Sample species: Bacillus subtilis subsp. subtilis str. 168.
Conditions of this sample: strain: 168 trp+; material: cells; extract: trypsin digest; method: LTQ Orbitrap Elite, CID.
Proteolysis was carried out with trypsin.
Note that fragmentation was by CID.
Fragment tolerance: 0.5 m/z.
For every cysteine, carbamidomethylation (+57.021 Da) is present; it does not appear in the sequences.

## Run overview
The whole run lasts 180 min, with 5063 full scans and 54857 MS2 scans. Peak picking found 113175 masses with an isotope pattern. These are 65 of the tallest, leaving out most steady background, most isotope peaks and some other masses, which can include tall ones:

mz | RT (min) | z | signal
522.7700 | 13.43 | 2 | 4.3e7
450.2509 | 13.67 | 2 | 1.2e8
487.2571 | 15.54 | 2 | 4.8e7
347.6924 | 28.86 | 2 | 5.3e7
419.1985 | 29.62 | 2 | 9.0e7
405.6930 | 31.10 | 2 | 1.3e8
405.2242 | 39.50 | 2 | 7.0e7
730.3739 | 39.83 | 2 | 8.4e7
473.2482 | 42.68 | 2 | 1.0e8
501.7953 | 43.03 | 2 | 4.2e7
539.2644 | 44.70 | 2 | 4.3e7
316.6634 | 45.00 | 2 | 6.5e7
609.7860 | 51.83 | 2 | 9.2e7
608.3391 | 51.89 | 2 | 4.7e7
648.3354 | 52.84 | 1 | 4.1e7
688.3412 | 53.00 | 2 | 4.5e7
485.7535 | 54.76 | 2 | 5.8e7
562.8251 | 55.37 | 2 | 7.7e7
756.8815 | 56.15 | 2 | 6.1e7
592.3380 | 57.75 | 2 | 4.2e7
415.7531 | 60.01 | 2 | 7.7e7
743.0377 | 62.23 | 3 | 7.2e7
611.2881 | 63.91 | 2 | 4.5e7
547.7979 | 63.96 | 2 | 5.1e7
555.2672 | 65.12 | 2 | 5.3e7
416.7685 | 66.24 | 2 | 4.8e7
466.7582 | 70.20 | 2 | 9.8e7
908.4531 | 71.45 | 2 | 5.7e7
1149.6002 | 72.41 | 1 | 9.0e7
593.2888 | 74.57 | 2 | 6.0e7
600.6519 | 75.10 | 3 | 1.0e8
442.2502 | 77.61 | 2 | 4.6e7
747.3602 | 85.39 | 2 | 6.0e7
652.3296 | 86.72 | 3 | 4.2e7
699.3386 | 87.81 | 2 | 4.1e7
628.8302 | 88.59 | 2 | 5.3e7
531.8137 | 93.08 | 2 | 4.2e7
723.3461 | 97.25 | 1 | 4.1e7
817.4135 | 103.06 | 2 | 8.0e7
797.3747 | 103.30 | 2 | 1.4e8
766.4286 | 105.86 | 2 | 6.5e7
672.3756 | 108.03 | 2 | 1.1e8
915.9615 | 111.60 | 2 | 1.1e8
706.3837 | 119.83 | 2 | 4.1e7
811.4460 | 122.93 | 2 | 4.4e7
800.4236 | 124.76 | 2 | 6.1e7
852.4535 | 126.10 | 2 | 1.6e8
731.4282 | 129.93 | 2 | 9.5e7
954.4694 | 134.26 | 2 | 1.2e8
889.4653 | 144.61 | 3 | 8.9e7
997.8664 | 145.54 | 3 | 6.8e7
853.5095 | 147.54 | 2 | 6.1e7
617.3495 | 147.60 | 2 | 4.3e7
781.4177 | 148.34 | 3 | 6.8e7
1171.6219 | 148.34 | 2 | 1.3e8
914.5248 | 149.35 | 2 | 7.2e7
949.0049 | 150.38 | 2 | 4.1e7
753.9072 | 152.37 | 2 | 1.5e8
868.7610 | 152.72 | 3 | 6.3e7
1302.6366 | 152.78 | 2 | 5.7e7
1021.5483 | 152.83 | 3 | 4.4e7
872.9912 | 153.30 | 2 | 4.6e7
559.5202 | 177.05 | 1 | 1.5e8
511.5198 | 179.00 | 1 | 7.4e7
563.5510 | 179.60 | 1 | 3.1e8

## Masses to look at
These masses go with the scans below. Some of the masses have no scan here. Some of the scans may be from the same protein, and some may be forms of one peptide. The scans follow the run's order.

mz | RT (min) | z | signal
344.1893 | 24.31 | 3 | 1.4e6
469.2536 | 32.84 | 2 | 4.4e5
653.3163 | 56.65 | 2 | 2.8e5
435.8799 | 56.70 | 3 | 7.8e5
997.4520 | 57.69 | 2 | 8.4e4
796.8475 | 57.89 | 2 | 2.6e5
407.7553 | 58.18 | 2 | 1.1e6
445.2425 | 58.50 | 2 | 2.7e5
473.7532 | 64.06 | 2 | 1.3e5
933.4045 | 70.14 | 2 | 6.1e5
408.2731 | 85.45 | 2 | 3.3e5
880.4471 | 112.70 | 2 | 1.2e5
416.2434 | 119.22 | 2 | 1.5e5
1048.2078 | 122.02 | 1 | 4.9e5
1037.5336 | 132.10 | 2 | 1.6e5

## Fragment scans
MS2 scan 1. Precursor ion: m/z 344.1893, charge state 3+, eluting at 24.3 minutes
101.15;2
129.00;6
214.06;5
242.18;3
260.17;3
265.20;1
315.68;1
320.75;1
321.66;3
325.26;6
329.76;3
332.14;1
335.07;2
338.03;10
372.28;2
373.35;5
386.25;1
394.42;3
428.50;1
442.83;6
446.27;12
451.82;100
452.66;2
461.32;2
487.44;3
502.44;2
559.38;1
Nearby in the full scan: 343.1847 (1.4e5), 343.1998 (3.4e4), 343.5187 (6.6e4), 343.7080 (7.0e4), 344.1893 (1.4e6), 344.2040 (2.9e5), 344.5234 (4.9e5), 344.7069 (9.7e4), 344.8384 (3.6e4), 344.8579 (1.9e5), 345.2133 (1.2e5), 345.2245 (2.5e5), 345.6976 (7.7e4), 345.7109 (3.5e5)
Peak assignments: y2 260.17, y3 373.35, y4 502.44, y6++ 394.42, y7++ 451.82, y8++ 487.44, b2 129.00, b6++ 329.76, y2-H2O 242.18, p-H2O+++ 338.03
Leading candidate: GADREELLK
Conf.: 99%
Could also be: none found
Protein: UPF0223 protein YktA (yktA, Q45497)

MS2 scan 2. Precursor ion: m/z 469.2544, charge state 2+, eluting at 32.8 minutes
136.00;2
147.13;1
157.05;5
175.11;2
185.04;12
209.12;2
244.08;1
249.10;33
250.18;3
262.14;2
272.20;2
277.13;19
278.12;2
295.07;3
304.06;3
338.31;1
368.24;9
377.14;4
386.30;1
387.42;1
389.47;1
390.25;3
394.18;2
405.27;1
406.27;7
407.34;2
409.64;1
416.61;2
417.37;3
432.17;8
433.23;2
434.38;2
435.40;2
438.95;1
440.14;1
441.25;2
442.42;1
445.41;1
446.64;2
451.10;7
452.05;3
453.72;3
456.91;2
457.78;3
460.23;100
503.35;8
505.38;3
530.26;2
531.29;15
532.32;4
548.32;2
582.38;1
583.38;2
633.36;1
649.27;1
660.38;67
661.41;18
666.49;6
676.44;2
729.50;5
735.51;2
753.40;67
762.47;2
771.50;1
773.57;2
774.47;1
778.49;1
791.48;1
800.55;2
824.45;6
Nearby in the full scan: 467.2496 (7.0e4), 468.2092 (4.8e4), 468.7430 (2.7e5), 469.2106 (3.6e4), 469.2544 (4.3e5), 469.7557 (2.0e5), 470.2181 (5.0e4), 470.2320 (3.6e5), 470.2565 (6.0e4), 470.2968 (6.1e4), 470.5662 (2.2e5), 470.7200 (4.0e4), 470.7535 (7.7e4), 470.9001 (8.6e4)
Peak assignments: y3 390.25, y4 503.35, y5 666.49, y6 753.40, y7 824.45, b2 185.04, b4 435.40, b6 676.44, y6-H2O++ 368.24, b4-H2O 417.37, b5-NH3 531.29, p-H2O++ 460.23, b5-NH3 M+1 532.32
Leading candidate: LASYIQDK
Conf.: 99%
Could also be: none found
Protein: Glycine--tRNA ligase alpha subunit (glyQ, P54380)

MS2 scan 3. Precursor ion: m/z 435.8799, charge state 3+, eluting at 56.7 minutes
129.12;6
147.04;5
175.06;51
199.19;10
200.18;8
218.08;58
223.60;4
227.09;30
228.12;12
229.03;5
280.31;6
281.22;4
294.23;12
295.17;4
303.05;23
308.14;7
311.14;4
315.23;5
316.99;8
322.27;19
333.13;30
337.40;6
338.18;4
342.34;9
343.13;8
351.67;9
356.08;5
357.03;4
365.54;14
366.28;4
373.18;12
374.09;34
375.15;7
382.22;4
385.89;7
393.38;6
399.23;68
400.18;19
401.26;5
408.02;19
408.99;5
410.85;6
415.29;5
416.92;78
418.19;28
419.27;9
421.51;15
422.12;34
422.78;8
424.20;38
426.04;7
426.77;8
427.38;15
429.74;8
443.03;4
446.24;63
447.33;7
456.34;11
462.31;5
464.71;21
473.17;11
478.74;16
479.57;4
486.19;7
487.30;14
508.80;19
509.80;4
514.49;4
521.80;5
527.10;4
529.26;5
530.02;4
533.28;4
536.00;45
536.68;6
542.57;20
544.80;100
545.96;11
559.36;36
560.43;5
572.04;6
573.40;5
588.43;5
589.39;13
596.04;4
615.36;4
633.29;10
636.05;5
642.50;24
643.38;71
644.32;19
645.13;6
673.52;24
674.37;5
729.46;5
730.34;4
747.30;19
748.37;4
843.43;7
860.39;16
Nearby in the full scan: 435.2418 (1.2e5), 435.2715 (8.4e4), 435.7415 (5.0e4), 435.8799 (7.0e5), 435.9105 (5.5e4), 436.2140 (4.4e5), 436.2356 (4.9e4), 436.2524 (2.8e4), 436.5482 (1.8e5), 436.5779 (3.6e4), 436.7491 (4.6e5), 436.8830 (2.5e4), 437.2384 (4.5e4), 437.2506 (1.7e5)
Peak assignments: y1 147.04, y2 218.08, y3 333.13, y4 446.24, y5 559.36, y6 673.52, y7++ 410.85, y10++ 573.40, b4 486.19, b5 633.29, b6 747.30, b6++ 374.09, b7 860.39, b8++ 487.30, b9++ 544.80, y1-H2O 129.12, y4 M+1 447.33, y5 M+1 560.43, y6 M+1 674.37, b6 M+1 748.37
Leading candidate: CSHTFNLLDAK
Conf.: 99%
Could also be: none found
Protein: Glycine--tRNA ligase alpha subunit (glyQ, P54380)

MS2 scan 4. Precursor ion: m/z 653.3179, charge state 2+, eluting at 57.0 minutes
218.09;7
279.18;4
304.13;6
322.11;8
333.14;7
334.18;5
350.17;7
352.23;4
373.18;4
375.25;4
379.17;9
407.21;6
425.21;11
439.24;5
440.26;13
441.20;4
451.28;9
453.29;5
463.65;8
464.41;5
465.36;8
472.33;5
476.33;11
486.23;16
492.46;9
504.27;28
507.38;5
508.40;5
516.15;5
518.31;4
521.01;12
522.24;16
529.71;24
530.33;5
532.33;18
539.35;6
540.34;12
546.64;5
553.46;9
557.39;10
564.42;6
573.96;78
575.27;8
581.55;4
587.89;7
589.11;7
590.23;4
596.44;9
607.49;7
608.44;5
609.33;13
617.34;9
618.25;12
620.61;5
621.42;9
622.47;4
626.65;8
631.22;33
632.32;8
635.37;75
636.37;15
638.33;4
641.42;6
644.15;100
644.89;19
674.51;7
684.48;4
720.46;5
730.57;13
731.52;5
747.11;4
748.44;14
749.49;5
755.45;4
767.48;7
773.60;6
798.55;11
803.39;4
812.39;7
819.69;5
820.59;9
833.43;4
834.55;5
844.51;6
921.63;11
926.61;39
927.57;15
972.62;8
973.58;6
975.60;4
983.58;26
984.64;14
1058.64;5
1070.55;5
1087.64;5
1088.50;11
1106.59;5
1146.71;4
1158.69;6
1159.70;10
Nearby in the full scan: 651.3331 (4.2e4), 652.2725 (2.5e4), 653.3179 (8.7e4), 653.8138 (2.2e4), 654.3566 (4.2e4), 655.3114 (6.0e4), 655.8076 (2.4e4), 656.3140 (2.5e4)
The same neutral mass as scan 3, at another charge and at about the same time. Shared peaks include scan 3's b4, y2 and y3.
Peak assignments: y2 218.09, y3 333.14, y7 820.59, y8 921.63, y9 1058.64, b4 486.23, b9 1088.50, b10 1159.70, b9-H2O 1070.55, p-H2O++ 644.15
Leading candidate: CSHTFNLLDAK
Conf.: 98%
Could also be: none found
Protein: Glycine--tRNA ligase alpha subunit (glyQ, P54380)

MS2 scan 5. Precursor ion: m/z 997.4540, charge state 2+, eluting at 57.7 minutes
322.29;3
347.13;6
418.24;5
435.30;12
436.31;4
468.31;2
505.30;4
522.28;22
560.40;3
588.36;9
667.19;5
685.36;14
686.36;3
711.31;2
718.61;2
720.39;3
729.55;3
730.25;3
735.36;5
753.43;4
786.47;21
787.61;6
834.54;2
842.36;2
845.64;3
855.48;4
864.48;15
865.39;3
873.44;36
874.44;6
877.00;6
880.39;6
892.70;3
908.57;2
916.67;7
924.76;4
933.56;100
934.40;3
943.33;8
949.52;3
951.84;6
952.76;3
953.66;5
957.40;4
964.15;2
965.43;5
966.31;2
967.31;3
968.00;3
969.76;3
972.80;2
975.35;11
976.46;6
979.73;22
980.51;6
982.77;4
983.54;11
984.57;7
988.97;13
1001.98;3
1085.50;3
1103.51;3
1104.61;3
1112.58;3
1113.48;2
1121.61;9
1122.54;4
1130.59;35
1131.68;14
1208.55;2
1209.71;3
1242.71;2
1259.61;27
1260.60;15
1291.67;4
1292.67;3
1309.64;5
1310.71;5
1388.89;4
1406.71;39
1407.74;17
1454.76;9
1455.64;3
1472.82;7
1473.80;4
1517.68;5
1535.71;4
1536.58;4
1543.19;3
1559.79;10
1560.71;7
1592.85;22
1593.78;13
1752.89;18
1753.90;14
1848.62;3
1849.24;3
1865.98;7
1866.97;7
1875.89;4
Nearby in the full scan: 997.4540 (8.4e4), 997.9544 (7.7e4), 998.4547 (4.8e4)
Peak assignments: y3 435.30, y4 522.28, y5 685.36, y6 786.47, y7 873.44, y9 1130.59, y10 1259.61, y11 1406.71, y12 1535.71, y13 1592.85, y14 1752.89, y14++ 877.00, y15 1865.98, y15++ 933.56, b5 588.36, b6 735.36, b7 864.48, b9 1121.61, b10 1208.55, b11 1309.64, b12 1472.82, b13 1559.79, y3-NH3 418.24, y4-NH3 505.30, y7-H2O 855.48, y8-H2O 983.54, y9-H2O 1112.58, y12-H2O 1517.68, b9-H2O 1103.51, b11-H2O 1291.67, b12-H2O 1454.76, a5 560.40, y3 M+1 436.31, y5 M+1 686.36, y6 M+1 787.61, b7 M+1 865.39, y7 M+1 874.44, b9 M+1 1122.54, y9 M+1 1131.68, y10 M+1 1260.60, y11 M+1 1407.74, b12 M+1 1473.80, y12 M+1 1536.58, b13 M+1 1560.71, y13 M+1 1593.78, y14 M+1 1753.90, y15 M+1 1866.97
Leading candidate: KLCGEFEEQSTYSPYR
Conf.: 50%
Could also be: KICGEFEEQSTYSPYR, 50%
Protein: UPF0223 protein YktA (yktA, Q45497)

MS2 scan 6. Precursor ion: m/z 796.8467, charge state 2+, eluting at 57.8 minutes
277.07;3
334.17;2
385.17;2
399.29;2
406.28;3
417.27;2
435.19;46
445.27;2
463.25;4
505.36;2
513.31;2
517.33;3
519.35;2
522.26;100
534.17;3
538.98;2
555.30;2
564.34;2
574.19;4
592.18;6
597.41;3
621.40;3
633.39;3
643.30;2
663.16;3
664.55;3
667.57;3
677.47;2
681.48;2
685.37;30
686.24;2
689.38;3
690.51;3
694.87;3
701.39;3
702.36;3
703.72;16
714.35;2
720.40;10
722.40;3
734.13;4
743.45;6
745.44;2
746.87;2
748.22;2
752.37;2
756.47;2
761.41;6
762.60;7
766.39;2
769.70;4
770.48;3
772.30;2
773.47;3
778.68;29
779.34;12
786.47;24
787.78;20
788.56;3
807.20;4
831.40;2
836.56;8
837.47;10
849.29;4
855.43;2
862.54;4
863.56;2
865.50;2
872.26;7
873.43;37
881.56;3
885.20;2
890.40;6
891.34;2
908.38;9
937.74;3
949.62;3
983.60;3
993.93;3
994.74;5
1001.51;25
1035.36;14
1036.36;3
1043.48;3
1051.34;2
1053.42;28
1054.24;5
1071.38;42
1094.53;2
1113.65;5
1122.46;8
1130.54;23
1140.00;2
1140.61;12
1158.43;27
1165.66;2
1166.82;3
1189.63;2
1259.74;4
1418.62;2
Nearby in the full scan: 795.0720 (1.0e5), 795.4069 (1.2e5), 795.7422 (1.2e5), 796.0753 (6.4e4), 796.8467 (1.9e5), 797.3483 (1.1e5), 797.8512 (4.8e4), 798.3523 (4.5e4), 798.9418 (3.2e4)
Peak assignments: y3 435.19, y4 522.26, y5 685.37, y6 786.47, y7 873.43, y8 1001.51, y9 1130.54, y11++ 703.72, b3 334.17, b4 463.25, b5 592.18, b6 720.40, b8 908.38, b9 1071.38, b10 1158.43, b12 1418.62, y3-H2O 417.27, y7-H2O 855.43, b4-H2O 445.27, b5-H2O 574.19, b6-H2O 702.36, b8-H2O 890.40, b9-H2O 1053.42, b10-H2O 1140.61, a5 564.34, a7 779.34, a9 1043.48, p-H2O++ 787.78, y5 M+1 686.24, b9-H2O M+1 1054.24
Leading candidate: GEFEEQSTYSPYR
Conf.: 99%
Could also be: none found
Protein: UPF0223 protein YktA (yktA, Q45497)

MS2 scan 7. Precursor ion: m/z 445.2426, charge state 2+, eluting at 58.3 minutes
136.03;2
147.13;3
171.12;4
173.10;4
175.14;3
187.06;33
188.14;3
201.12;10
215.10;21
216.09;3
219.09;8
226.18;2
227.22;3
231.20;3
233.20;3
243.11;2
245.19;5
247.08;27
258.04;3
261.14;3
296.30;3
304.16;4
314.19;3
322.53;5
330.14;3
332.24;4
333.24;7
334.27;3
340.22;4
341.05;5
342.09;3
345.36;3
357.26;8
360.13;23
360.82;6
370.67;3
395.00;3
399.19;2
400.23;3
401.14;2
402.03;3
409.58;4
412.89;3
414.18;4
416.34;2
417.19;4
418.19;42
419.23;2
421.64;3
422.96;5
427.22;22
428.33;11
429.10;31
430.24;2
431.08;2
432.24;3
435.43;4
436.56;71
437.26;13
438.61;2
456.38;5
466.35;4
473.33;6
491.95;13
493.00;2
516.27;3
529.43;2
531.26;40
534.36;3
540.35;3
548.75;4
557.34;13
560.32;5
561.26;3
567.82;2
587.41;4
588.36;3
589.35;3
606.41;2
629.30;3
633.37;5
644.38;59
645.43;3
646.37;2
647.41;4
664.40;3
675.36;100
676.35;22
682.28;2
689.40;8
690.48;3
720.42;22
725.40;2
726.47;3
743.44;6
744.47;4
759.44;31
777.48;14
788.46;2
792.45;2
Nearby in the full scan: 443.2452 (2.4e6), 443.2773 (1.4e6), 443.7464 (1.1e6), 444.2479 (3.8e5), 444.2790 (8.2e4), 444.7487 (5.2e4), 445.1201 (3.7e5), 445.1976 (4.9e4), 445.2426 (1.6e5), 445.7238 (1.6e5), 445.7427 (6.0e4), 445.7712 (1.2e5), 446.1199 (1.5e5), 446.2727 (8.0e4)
Peak assignments: y1 147.13, y2 333.24, y3 432.24, y4 560.32, y5 675.36, y6 788.46, b2 215.10, b3 330.14, b5 557.34, b6 743.44, b6-H2O 725.40, a2 187.06, p-H2O++ 436.56, y4 M+1 561.26, y5 M+1 676.35
Leading candidate: TLDQVWK
Conf.: 70%
Could also be: none found
Protein: Probable mannose-6-phosphate isomerase GmuF (gmuF, O05511), if the peptide is right

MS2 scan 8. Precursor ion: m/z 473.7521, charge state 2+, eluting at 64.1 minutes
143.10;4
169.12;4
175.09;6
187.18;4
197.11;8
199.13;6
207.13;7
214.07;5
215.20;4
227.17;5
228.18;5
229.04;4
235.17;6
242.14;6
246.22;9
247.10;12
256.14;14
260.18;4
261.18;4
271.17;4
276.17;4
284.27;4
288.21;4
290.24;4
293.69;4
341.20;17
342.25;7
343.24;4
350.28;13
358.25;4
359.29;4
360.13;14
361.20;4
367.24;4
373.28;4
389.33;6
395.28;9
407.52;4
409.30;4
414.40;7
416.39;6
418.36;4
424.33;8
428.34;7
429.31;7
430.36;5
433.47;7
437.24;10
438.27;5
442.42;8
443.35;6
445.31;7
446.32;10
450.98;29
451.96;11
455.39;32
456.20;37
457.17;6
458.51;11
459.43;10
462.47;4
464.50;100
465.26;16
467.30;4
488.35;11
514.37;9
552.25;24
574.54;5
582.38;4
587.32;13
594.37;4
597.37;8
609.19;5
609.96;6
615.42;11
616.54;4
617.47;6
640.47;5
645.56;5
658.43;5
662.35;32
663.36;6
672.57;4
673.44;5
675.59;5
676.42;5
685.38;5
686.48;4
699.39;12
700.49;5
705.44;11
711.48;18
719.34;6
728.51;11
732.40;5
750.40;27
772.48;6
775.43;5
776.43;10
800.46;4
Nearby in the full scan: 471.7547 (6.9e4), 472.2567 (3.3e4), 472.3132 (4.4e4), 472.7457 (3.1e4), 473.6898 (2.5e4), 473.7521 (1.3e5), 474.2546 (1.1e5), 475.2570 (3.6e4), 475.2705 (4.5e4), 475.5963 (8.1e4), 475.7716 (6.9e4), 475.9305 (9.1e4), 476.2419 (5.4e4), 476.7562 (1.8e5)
Peak assignments: y1 175.09, y3 359.29, y4 488.35, y5 587.32, y6 750.40, b2 197.11, b3 360.13, b6 685.38, b7 772.48, y3-H2O 341.20, y6-H2O 732.40, a2 169.12, p-H2O++ 464.50, b3 M+1 361.20
Leading candidate: (+26.02)-VAYVEPSR
Conf.: 85%
Could also be: none found
Protein: Glycine--tRNA ligase alpha subunit (glyQ, P54380)

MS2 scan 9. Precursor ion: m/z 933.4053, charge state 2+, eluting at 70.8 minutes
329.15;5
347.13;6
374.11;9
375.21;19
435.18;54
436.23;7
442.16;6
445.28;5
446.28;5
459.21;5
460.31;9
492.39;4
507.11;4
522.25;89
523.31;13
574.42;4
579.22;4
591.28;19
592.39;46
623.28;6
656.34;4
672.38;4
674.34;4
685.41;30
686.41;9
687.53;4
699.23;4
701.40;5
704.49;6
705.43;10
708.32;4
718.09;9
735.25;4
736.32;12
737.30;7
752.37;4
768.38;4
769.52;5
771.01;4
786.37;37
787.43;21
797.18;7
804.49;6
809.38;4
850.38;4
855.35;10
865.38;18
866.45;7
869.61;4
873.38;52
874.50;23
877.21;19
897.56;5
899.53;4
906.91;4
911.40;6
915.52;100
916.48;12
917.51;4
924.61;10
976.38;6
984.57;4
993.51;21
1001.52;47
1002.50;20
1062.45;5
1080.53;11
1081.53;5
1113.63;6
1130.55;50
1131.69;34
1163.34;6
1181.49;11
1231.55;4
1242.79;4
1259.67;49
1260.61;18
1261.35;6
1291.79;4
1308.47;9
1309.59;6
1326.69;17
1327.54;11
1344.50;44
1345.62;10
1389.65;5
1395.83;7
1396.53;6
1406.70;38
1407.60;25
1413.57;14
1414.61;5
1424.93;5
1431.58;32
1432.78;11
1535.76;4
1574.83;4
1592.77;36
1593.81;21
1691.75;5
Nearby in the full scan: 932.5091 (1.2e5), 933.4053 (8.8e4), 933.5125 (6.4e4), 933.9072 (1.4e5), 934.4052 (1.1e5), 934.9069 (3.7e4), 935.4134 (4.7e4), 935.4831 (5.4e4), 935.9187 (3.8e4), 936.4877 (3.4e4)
Peak assignments: y3 435.18, y4 522.25, y5 685.41, y6 786.37, y7 873.38, y8 1001.52, y9 1130.55, y10 1259.67, y11 1406.70, y12 1535.76, y13 1592.77, y14++ 877.21, b4 460.31, b6 736.32, b7 865.38, b8 993.51, b9 1080.53, b10 1181.49, b11 1344.50, b12 1431.58, b14 1691.75, y7-H2O 855.35, y8-NH3 984.57, y11-NH3 1389.65, b4-H2O 442.16, b8-NH3 976.38, b9-H2O 1062.45, b11-H2O 1326.69, b12-H2O 1413.57, a5 579.22, a6 708.32, p-H2O++ 924.61, y3 M+1 436.23, y4 M+1 523.31, y5 M+1 686.41, b6 M+1 737.30, y6 M+1 787.43, b7 M+1 866.45, y7 M+1 874.50, y8 M+1 1002.50, b9 M+1 1081.53, y9 M+1 1131.69, y10 M+1 1260.61, b11 M+1 1345.62, y11 M+1 1407.60, y13 M+1 1593.81
Leading candidate: LCGEFEEQSTYSPYR
Conf.: 50%
Could also be: ICGEFEEQSTYSPYR, 50%
Protein: UPF0223 protein YktA (yktA, Q45497)

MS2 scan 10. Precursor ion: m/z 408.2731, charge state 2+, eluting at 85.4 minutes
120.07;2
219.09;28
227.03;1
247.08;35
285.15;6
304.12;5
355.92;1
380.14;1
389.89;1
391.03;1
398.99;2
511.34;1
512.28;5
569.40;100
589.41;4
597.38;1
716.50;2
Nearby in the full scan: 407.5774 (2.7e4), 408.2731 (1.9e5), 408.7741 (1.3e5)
Peak assignments: y5 569.40, y5++ 285.15, b2 247.08, a2 219.09, imm F 120.07
Leading candidate: VFPLLVK
Conf.: 90%
Could also be: none found
Protein: Probable mannose-6-phosphate isomerase GmuF (gmuF, O05511)

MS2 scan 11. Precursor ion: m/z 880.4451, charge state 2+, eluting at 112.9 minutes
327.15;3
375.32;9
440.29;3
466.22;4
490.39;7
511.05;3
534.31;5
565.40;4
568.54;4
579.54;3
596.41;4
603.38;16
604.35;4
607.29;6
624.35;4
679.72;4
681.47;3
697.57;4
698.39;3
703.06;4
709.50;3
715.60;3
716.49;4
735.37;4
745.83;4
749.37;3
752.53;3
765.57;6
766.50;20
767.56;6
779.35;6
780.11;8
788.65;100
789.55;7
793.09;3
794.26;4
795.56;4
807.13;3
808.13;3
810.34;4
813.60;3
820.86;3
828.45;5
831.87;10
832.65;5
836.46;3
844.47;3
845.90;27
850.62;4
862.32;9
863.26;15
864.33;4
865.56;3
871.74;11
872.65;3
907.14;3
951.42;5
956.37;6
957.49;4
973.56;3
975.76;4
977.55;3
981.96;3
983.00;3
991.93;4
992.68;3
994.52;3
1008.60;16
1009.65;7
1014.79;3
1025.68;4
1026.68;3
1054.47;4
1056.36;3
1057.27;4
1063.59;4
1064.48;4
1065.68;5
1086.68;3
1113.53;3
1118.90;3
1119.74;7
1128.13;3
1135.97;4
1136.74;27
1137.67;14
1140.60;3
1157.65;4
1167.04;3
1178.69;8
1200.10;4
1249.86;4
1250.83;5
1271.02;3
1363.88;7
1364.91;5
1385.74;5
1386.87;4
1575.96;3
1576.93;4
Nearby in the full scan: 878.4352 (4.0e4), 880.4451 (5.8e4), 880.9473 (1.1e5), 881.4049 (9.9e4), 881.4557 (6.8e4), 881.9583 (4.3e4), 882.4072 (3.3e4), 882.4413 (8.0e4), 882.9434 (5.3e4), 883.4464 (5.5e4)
Peak assignments: y3 375.32, y4 490.39, y5 603.38, y6 766.50, y8 1008.60, y9 1136.74, y11 1363.88, y13 1575.96, y13++ 788.65, y14++ 831.87, b6 624.35, b7 752.53, b9 994.52, b10 1157.65, b12 1385.74, b6-NH3 607.29, b7-NH3 735.37, b9-NH3 977.55, b10-NH3 1140.60, a6 596.41, p-H2O++ 871.74, y5 M+1 604.35, y6 M+1 767.56, y8 M+1 1009.65, y9 M+1 1137.67, y11 M+1 1364.91, b12 M+1 1386.87
Leading candidate: PSPDNIQELYLDSLR
Conf.: 99%
Could also be: none found
Protein: Glycine--tRNA ligase alpha subunit (glyQ, P54380)

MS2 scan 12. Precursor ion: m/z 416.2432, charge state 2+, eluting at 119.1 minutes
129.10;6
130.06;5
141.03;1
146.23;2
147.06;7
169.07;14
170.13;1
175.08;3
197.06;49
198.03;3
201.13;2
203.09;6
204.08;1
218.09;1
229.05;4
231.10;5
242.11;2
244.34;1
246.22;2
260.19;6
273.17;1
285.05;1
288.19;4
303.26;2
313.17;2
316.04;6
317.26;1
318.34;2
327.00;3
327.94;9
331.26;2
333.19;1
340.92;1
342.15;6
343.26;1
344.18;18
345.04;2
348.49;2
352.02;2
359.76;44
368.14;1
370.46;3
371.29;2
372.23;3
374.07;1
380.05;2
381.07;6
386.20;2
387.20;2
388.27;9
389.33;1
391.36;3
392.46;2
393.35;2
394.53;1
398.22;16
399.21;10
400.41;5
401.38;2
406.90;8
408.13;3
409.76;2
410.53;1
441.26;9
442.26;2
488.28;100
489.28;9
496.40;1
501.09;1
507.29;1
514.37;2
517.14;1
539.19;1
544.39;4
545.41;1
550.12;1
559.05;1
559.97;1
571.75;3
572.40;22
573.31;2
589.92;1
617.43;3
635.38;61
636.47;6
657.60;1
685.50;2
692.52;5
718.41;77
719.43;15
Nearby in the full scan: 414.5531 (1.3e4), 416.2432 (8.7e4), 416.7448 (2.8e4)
Peak assignments: y1 147.06, y2 260.19, y3 391.36, y4 488.28, y5 635.38, y6 692.52, b2 197.06, b3 344.18, b4 441.26, b5 572.40, b6 685.50, y1-H2O 129.10, a2 169.07, b4 M+1 442.26, y4 M+1 489.28, b5 M+1 573.31, y5 M+1 636.47
Leading candidate: (+26.02)-LGFPMLK
Conf.: 60%
Could also be: none found
Protein: Glycine--tRNA ligase alpha subunit (glyQ, P54380), if the peptide is right

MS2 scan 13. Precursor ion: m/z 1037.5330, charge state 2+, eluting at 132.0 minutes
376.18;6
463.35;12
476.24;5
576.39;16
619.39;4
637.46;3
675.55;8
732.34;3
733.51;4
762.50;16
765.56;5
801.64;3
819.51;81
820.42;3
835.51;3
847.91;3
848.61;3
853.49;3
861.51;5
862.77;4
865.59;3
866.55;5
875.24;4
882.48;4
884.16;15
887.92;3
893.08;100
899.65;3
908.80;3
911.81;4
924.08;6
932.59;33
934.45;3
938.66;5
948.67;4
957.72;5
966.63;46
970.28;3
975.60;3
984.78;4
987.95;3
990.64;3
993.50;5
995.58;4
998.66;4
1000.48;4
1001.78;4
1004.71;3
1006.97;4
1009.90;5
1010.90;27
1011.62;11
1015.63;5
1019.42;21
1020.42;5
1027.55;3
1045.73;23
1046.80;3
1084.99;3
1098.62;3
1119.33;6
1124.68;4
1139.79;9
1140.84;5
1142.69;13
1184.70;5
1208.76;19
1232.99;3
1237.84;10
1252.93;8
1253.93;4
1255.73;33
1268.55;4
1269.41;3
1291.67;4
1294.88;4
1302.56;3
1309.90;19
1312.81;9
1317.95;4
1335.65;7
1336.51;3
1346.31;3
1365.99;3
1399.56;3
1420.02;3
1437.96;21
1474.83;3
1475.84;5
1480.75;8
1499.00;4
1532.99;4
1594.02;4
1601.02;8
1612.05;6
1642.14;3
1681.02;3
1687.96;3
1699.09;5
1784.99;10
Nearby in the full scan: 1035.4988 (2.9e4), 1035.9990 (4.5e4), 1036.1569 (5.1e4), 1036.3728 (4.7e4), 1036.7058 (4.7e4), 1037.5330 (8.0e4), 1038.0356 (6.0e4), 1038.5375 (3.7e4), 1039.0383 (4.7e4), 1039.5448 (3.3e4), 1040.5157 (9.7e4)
Peak assignments: y4 376.18, y5 463.35, y6 576.39, y7 675.55, y8 762.50, y9 819.51, y10 932.59, y11 1045.73, y12 1208.76, y13 1309.90, y14 1437.96, y15 1601.02, y16 1687.96, y17 1784.99, y17++ 893.08, y18++ 966.63, b6 637.46, b7 765.56, b8 866.55, b10 1142.69, b11 1255.73, b12 1312.81, b14 1499.00, b15 1612.05, b16 1699.09, y17-H2O++ 884.16, b6-H2O 619.39, b8-H2O 848.61, b9-H2O 1011.62, b10-H2O 1124.68, b11-H2O 1237.84, b14-H2O 1480.75, b15-H2O 1594.02, b16-H2O 1681.02, y9 M+1 820.42, y11 M+1 1046.80
Leading candidate: AAFPSYQTYLLGSVLSGSGR
Conf.: 99%
Could also be: none found
Protein: Probable mannose-6-phosphate isomerase GmuF (gmuF, O05511)

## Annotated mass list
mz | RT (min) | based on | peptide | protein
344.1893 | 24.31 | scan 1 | GADREELLK | yktA
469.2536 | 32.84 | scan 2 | LASYIQDK | glyQ
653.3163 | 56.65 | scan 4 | CSHTFNLLDAK | glyQ
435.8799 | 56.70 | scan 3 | CSHTFNLLDAK | glyQ
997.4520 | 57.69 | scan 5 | KLCGEFEEQSTYSPYR (I or L uncertain) | yktA
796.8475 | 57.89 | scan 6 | GEFEEQSTYSPYR | yktA
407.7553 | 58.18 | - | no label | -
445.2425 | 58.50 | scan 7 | TLDQVWK (uncertain) | gmuF, if the peptide is right
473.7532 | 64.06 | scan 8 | (+26.02)-VAYVEPSR | glyQ
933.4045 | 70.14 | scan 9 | LCGEFEEQSTYSPYR (I or L uncertain) | yktA
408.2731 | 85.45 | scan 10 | VFPLLVK | gmuF
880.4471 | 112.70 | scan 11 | PSPDNIQELYLDSLR | glyQ
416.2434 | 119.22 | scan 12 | (+26.02)-LGFPMLK (uncertain) | glyQ, if the peptide is right
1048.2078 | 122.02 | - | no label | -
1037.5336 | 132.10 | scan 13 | AAFPSYQTYLLGSVLSGSGR | gmuF

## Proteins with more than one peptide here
- Scans 1, 5, 6 and 9: 4 peptides of UPF0223 protein YktA (yktA, Q45497). These scans cover residues 33-41 and 58-73 of its 88 residues.
- Scans 2, 3, 4, 8 and 11: 4 peptides of Glycine--tRNA ligase alpha subunit (glyQ, P54380). These scans cover residues 50-57, 83-97, 164-171 and 239-249 of its 295 residues. Scan 12 may belong here too.
- Scans 10 and 13: 2 peptides of Probable mannose-6-phosphate isomerase GmuF (gmuF, O05511). These scans cover residues 78-84 and 258-277 of its 315 residues. Scan 7 may belong here too.